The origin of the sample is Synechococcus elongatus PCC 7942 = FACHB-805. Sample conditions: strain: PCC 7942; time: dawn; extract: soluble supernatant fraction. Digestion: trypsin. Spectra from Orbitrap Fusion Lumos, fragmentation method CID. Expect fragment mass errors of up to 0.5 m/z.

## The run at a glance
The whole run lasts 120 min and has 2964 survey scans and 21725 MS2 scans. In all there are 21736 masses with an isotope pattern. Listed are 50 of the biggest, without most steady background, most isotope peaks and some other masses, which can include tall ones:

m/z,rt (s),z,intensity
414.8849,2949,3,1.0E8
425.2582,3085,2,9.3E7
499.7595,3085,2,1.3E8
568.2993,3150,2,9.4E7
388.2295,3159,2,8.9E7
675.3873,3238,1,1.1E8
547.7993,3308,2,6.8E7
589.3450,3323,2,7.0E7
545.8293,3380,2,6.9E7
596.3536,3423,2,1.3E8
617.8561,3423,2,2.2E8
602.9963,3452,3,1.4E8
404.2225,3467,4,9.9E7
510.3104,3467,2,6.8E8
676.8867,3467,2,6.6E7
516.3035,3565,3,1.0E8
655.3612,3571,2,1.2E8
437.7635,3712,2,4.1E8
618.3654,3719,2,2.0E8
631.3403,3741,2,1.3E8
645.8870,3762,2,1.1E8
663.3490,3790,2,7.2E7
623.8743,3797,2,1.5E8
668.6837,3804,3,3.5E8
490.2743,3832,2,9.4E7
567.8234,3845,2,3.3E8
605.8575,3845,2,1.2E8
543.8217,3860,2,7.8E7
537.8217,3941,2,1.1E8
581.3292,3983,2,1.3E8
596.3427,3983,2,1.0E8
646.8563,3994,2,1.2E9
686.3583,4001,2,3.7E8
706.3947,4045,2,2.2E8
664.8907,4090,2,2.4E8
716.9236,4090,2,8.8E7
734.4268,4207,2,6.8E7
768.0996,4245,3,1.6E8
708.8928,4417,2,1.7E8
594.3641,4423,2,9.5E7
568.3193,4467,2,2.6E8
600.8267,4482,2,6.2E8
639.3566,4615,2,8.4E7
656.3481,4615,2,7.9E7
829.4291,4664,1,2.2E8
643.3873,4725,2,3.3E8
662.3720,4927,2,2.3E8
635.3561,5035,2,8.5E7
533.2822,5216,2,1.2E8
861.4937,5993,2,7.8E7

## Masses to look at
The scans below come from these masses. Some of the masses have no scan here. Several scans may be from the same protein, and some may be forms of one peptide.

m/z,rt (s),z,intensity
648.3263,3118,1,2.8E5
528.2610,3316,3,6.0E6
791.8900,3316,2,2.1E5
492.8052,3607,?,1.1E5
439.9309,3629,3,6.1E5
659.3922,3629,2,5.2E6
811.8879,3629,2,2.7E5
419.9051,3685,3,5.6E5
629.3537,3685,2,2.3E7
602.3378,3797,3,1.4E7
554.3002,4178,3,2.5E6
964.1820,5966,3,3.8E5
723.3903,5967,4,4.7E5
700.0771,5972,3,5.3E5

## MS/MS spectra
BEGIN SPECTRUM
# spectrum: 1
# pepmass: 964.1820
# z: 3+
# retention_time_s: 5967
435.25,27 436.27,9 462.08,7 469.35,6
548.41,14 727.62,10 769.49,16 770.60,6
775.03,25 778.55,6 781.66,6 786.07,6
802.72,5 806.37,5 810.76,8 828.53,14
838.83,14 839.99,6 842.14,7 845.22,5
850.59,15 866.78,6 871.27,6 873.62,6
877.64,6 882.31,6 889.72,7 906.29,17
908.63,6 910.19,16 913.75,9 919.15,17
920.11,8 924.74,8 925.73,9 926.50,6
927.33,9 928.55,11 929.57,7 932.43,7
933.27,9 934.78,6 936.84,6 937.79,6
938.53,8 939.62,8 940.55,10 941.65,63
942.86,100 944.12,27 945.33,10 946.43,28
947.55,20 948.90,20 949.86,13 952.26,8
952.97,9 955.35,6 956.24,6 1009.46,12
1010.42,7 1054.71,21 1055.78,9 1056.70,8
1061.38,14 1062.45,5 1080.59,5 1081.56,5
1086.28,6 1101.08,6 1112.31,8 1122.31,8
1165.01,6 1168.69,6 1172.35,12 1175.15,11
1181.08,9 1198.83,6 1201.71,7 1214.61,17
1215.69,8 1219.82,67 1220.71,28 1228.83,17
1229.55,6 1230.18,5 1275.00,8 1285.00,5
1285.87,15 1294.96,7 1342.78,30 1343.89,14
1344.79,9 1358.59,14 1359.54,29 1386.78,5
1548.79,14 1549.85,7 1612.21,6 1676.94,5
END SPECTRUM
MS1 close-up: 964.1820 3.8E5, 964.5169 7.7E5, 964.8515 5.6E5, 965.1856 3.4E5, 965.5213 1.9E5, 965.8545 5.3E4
Peak identities:
435.25: y3
436.27: y3+i
548.41: y4
727.62: b5
775.03: y13^2
828.53: b6
838.83: y14^2
842.14: b13^2
906.29: b14^2
919.15: y15^2
938.53: y7
941.65: b7 or b15^2
1009.46: y8
1010.42: y8+i
1054.71: b8
1055.78: b8+i
1080.59: y9
1172.35: b19^2
1214.61: b9
1215.69: b9+i
1219.82: b20-H2O^2
1228.83: b20^2
1342.78: b10
1343.89: b10+i
1358.59: b22^2
1548.79: y13
1549.85: y13+i
1676.94: y14
Best match: [TMT6plex]-LGTLLTIIC[Carbamidomethyl]QPDQQAAC[Carbamidomethyl]ETILFR 0.99

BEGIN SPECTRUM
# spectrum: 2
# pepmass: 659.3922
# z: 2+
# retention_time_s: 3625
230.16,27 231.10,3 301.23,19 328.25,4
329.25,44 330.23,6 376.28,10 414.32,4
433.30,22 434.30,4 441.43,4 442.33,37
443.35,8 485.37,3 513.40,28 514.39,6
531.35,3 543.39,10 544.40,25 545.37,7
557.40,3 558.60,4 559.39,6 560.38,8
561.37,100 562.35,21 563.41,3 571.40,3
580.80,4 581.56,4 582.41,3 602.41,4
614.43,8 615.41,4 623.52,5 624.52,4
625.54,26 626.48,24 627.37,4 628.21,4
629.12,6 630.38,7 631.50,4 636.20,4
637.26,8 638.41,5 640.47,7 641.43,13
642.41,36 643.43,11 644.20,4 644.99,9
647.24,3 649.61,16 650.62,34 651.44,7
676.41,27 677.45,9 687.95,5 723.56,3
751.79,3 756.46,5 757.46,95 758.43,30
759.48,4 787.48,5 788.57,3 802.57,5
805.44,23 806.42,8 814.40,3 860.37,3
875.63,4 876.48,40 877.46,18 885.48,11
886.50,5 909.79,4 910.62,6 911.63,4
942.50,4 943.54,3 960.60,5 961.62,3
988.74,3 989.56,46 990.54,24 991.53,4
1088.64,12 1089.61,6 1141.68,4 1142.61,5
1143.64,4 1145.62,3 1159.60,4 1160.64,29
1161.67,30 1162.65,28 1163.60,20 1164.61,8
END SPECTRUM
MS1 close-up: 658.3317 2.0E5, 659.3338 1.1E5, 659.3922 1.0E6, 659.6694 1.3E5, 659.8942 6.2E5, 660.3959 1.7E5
Peak identities:
301.23: a1
329.25: b1
376.28: y1
414.32: a2
433.30: y2
434.30: y2+i
442.33: b2
443.35: b2+i
485.37: a3
513.40: b3
514.39: b3+i
543.39: y3-H2O
544.40: y3-NH3
545.37: y3-NH3+i
561.37: y3
562.35: y3+i
614.43: a4
642.41: b4
643.43: b4+i
650.62: p-H2O^2
676.41: y4
677.45: y4+i
757.46: b5
758.43: b5+i
787.48: y5-H2O
805.44: y5
806.42: y5+i
876.48: y6
877.46: y6+i
885.48: b6
886.50: b6+i
942.50: b7
943.54: b7+i
989.56: y7
990.54: y7+i
Best match: [TMT6plex]-VLAEDQGK[TMT6plex] 0.99

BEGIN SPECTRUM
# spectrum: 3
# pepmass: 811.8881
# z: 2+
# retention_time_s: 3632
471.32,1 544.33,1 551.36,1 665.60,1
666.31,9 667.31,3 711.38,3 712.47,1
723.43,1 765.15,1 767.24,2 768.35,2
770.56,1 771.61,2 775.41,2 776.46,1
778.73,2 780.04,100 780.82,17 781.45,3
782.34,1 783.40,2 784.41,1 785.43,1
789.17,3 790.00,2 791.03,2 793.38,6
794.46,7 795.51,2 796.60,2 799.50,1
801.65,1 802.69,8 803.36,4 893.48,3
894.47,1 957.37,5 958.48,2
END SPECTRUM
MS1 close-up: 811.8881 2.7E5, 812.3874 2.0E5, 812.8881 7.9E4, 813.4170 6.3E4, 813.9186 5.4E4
Peak identities:
666.31: b4
667.31: b4+i
957.37: y8
958.48: y8+i
Best match: [TMT6plex]-SAYDSM[Oxidation]SVQFSR 0.90

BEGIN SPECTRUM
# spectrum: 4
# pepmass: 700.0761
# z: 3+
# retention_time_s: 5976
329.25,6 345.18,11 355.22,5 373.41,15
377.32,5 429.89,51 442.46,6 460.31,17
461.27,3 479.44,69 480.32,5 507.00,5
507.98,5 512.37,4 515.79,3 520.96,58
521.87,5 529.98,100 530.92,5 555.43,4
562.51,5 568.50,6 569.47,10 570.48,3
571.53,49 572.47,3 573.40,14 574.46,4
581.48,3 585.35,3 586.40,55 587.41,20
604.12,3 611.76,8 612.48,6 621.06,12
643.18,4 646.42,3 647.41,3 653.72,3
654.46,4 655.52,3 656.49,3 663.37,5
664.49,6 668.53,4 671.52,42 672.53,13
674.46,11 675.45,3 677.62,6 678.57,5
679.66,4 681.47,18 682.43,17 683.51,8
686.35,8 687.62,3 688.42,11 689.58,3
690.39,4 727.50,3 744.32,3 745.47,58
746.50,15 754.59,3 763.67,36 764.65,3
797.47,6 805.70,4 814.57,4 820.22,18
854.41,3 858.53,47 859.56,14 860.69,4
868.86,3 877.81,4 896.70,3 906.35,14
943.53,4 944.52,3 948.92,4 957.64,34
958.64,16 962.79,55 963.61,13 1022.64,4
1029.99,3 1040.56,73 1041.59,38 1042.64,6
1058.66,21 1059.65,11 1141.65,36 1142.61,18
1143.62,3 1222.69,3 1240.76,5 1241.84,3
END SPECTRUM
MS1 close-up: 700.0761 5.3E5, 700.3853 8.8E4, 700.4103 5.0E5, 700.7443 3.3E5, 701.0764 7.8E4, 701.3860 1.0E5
Peak identities:
345.18: y3
373.41: b5^2
377.32: b1
460.31: y4
461.27: y4+i
479.44: b7^2
520.96: y9^2
529.98: b8^2
569.47: b9-H2O^2
571.53: y10^2
573.40: y5
574.46: y5+i
621.06: y11^2
674.46: b4
675.45: b4+i
686.35: y6
727.50: b5-H2O
745.47: b5
746.50: b5+i
763.67: b12^2
797.47: y7-NH3
814.57: y7
820.22: b13^2
858.53: b6
859.56: b6+i
906.35: b15^2
943.53: y8
944.52: y8+i
957.64: b7
958.64: b7+i
962.79: b16^2
1040.56: y9
1041.59: y9+i
1058.66: b8
1059.65: b8+i
1141.65: y10
1142.61: y10+i
1240.76: y11
1241.84: y11+i
Best match: [TMT6plex]-FPSLAIVTPEQLLDGLR 0.99

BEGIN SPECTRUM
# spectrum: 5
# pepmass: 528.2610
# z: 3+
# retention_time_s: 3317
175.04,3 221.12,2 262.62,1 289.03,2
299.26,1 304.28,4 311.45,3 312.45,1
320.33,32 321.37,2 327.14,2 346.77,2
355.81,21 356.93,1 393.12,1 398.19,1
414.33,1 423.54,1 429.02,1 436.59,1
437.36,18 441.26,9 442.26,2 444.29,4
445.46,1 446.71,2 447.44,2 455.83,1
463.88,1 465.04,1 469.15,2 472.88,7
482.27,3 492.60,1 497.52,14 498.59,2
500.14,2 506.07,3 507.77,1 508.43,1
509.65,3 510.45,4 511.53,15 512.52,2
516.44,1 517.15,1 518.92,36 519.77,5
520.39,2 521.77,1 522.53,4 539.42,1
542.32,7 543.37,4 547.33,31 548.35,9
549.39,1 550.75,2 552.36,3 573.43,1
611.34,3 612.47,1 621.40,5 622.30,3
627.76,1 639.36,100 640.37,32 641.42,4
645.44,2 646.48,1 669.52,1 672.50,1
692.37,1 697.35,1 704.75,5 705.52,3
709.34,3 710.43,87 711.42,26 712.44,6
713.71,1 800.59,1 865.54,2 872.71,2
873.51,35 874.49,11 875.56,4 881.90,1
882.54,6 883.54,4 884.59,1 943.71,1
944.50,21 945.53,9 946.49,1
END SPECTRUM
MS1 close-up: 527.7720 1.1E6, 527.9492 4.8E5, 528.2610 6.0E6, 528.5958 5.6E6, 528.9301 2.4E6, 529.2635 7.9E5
Peak identities:
175.04: y1
221.12: y3^2
304.28: y2
320.33: y5^2
355.81: y6^2
437.36: y7^2 or b5^2
441.26: y3
442.26: y3+i
472.88: b6^2
518.92: y8^2
542.32: y4
547.33: b3
548.35: b3+i
621.40: y5-H2O
639.36: y5
710.43: y6 or b4
873.51: y7
874.49: y7+i
944.50: b6
945.53: b6+i
Best match: [TMT6plex]-TTDYYAPTHER 0.99

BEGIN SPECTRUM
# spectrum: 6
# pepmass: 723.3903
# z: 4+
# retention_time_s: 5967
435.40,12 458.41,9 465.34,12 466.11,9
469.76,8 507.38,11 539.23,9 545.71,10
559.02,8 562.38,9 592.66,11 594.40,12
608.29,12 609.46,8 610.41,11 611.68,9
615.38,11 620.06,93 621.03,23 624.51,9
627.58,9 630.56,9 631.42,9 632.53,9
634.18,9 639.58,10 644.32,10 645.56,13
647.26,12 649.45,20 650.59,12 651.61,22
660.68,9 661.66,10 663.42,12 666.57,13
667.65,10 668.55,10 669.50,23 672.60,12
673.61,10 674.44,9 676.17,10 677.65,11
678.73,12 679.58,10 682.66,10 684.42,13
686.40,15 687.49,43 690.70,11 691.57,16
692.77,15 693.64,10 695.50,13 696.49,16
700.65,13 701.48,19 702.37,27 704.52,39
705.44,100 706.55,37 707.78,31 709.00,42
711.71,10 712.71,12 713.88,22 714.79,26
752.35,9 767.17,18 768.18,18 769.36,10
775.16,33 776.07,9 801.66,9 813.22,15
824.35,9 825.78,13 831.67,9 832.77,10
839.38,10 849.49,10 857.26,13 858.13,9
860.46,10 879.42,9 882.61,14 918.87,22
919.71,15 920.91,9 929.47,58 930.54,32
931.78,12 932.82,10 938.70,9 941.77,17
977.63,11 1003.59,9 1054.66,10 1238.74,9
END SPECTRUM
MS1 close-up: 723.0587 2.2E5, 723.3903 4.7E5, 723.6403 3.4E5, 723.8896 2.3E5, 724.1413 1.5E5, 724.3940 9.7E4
Same neutral mass as scan 1, at another charge and at about the same time. The peaks in common include that scan's b8, y3 and y13^2.
Peak identities:
435.40: y3
649.45: y5
775.16: y13^2
941.77: b15^2 or b7
1054.66: b8
Best match: [TMT6plex]-LGTLLTIIC[Carbamidomethyl]QPDQQAAC[Carbamidomethyl]ETILFR 0.90

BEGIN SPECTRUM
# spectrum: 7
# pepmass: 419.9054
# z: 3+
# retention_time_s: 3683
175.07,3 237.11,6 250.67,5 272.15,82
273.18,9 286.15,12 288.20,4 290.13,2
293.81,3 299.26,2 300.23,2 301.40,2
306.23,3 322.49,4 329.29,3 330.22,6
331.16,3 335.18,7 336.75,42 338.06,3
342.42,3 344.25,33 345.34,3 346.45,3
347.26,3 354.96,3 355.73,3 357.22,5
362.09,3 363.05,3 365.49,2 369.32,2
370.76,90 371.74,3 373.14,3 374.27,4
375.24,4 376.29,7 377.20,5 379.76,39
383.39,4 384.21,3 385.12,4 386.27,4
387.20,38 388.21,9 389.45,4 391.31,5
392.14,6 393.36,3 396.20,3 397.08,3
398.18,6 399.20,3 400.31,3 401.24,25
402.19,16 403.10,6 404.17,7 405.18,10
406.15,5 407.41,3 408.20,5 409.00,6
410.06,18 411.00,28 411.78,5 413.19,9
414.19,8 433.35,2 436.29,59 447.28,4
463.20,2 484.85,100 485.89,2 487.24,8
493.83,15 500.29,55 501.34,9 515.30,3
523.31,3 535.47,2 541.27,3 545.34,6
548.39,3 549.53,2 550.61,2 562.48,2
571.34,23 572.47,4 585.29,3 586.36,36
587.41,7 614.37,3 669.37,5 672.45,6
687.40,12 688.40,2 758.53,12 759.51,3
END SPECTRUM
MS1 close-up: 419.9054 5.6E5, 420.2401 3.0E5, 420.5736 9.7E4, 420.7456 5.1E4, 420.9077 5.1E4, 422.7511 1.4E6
Peak identities:
272.15: y2
286.15: y5^2
336.75: y6^2
344.25: b5^2
370.76: b6-H2O^2
379.76: b6^2
387.20: y3
388.21: y3+i
436.29: b7^2
484.85: b8-H2O^2
487.24: b3
493.83: b8^2
500.29: y4
501.34: y4+i
571.34: y5
572.47: y5+i
586.36: b4
587.41: b4+i
672.45: y6
687.40: b5
688.40: b5+i
758.53: b6
759.51: b6+i
Best match: [TMT6plex]-EAGVTALDPR 0.99

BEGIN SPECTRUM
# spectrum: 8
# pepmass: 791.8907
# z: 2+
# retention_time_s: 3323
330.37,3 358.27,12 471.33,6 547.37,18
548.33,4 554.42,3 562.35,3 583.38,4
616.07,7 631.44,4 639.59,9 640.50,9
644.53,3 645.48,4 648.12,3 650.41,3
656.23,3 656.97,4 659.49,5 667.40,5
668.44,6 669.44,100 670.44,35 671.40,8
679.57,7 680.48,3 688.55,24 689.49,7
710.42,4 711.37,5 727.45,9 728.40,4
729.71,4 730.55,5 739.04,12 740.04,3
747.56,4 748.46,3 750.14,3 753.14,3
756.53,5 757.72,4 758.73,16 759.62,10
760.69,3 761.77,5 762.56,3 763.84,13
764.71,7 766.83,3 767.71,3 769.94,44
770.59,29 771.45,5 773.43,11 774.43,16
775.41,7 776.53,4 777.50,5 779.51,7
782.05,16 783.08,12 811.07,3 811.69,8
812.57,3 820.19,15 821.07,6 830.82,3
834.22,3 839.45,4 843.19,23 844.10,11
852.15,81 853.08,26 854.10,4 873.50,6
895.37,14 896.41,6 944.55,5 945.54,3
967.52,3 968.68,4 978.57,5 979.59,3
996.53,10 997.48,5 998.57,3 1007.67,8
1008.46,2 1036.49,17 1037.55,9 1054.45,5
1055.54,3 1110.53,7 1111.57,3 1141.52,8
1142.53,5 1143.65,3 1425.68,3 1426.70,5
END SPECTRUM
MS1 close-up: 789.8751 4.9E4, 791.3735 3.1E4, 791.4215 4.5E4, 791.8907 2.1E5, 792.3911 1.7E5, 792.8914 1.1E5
Same neutral mass as scan 5, at another charge and at about the same time. The peaks in common include that scan's b3, b6 and y5.
Peak identities:
547.37: b3
548.33: b3+i
639.59: y5
640.50: b9^2
944.55: b6
945.54: b6+i
1036.49: y8
1037.55: y8+i
Best match: [TMT6plex]-TTDYYAPTHER 0.90

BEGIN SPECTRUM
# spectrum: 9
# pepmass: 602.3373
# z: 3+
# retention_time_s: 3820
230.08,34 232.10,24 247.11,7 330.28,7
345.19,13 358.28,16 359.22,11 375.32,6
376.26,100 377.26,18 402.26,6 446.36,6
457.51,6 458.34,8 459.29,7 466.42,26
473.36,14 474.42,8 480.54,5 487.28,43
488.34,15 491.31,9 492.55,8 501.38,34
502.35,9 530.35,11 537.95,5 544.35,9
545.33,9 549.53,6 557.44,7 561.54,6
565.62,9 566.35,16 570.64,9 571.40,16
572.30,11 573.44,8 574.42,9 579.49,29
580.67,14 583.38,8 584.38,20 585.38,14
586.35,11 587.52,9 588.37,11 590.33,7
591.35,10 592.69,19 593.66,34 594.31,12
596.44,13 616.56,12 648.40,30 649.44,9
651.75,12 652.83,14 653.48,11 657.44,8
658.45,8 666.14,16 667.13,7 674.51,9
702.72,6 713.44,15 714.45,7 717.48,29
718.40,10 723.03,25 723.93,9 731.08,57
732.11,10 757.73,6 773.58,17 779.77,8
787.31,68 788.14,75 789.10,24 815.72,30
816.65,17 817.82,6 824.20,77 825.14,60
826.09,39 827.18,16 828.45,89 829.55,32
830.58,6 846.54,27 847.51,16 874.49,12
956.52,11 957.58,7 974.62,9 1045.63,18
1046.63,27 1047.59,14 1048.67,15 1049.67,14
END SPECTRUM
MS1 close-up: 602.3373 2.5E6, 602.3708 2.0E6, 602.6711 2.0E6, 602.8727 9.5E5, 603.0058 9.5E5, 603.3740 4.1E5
Peak identities:
232.10: y2
345.19: b1
402.26: b2
466.42: y6^2
473.36: a3
501.38: b3
502.35: b3+i
574.42: y5
579.49: y8^2
616.56: b7^2
648.40: b4
649.44: b4+i
652.83: y9^2
666.14: b8^2
702.72: y10^2
723.03: b9^2
731.08: y11^2
787.31: b10^2
874.49: b6
Best match: [TMT6plex]-DGVFPEK[TMT6plex]VNEGR 0.99

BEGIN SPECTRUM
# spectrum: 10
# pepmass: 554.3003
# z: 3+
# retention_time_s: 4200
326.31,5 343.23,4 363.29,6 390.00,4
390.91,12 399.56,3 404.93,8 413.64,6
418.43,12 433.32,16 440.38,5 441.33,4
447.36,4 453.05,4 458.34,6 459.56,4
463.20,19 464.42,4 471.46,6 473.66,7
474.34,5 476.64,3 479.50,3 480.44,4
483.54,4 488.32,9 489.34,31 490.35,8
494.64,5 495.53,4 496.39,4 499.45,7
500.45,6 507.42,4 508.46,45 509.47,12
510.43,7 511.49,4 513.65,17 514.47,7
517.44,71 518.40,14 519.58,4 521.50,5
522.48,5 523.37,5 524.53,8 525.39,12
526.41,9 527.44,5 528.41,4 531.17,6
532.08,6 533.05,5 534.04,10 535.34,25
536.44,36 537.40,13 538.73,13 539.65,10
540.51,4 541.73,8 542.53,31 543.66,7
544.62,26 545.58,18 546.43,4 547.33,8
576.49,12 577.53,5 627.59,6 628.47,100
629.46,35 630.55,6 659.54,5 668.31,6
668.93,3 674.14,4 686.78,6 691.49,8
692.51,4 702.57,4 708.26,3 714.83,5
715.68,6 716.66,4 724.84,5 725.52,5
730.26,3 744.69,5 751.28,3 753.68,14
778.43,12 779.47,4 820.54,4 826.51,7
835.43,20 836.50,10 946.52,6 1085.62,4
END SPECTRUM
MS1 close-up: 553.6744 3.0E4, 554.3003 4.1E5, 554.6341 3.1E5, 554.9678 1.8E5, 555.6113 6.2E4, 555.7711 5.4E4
Peak identities:
326.31: y3
343.23: b1
418.43: y8^2
433.32: b7-H2O^2
463.20: y4
508.46: y10-H2O^2
513.65: b3
514.47: b3+i
517.44: y10^2
576.49: y5
577.53: y5+i
628.47: b4
629.46: b4+i
691.49: y6
692.51: y6+i
725.52: b5
753.68: b13^2
778.43: y7
779.47: y7+i
826.51: b6
835.43: y8
836.50: y8+i
1085.62: b9
Best match: [TMT6plex]-LGIDPTGSDIHLGH 0.99

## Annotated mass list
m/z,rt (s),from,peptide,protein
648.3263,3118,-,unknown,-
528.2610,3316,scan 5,[TMT6plex]-TTDYYAPTHER,"dTDP-4-dehydrorhamnose 3,5-epimerase (Q31LE1)"
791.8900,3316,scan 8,[TMT6plex]-TTDYYAPTHER,"dTDP-4-dehydrorhamnose 3,5-epimerase (Q31LE1)"
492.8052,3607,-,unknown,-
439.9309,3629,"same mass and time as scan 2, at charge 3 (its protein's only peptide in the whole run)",[TMT6plex]-VLAEDQGK[TMT6plex],DUF7734 domain-containing protein (Q31RC4) (rests on one peptide)
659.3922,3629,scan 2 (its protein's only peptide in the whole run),[TMT6plex]-VLAEDQGK[TMT6plex],DUF7734 domain-containing protein (Q31RC4) (rests on one peptide)
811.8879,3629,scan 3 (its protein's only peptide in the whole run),[TMT6plex]-SAYDSM[Oxidation]SVQFSR,Elongator protein 3/MiaB/NifB (Q31MR8) (rests on one peptide)
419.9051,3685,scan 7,[TMT6plex]-EAGVTALDPR,Phosphoribulokinase (Q31PL2)
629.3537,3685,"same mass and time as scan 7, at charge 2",[TMT6plex]-EAGVTALDPR,Phosphoribulokinase (Q31PL2)
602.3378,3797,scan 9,[TMT6plex]-DGVFPEK[TMT6plex]VNEGR,psaD
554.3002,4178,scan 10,[TMT6plex]-LGIDPTGSDIHLGH,tyrS
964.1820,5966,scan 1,[TMT6plex]-LGTLLTIIC[Carbamidomethyl]QPDQQAAC[Carbamidomethyl]ETILFR,Putative nickel insertion protein (A0A0H3K407)
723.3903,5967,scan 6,[TMT6plex]-LGTLLTIIC[Carbamidomethyl]QPDQQAAC[Carbamidomethyl]ETILFR,Putative nickel insertion protein (A0A0H3K407)
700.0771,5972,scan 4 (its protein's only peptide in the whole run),[TMT6plex]-FPSLAIVTPEQLLDGLR,PIN domain-containing protein (Q31QU7) (rests on one peptide)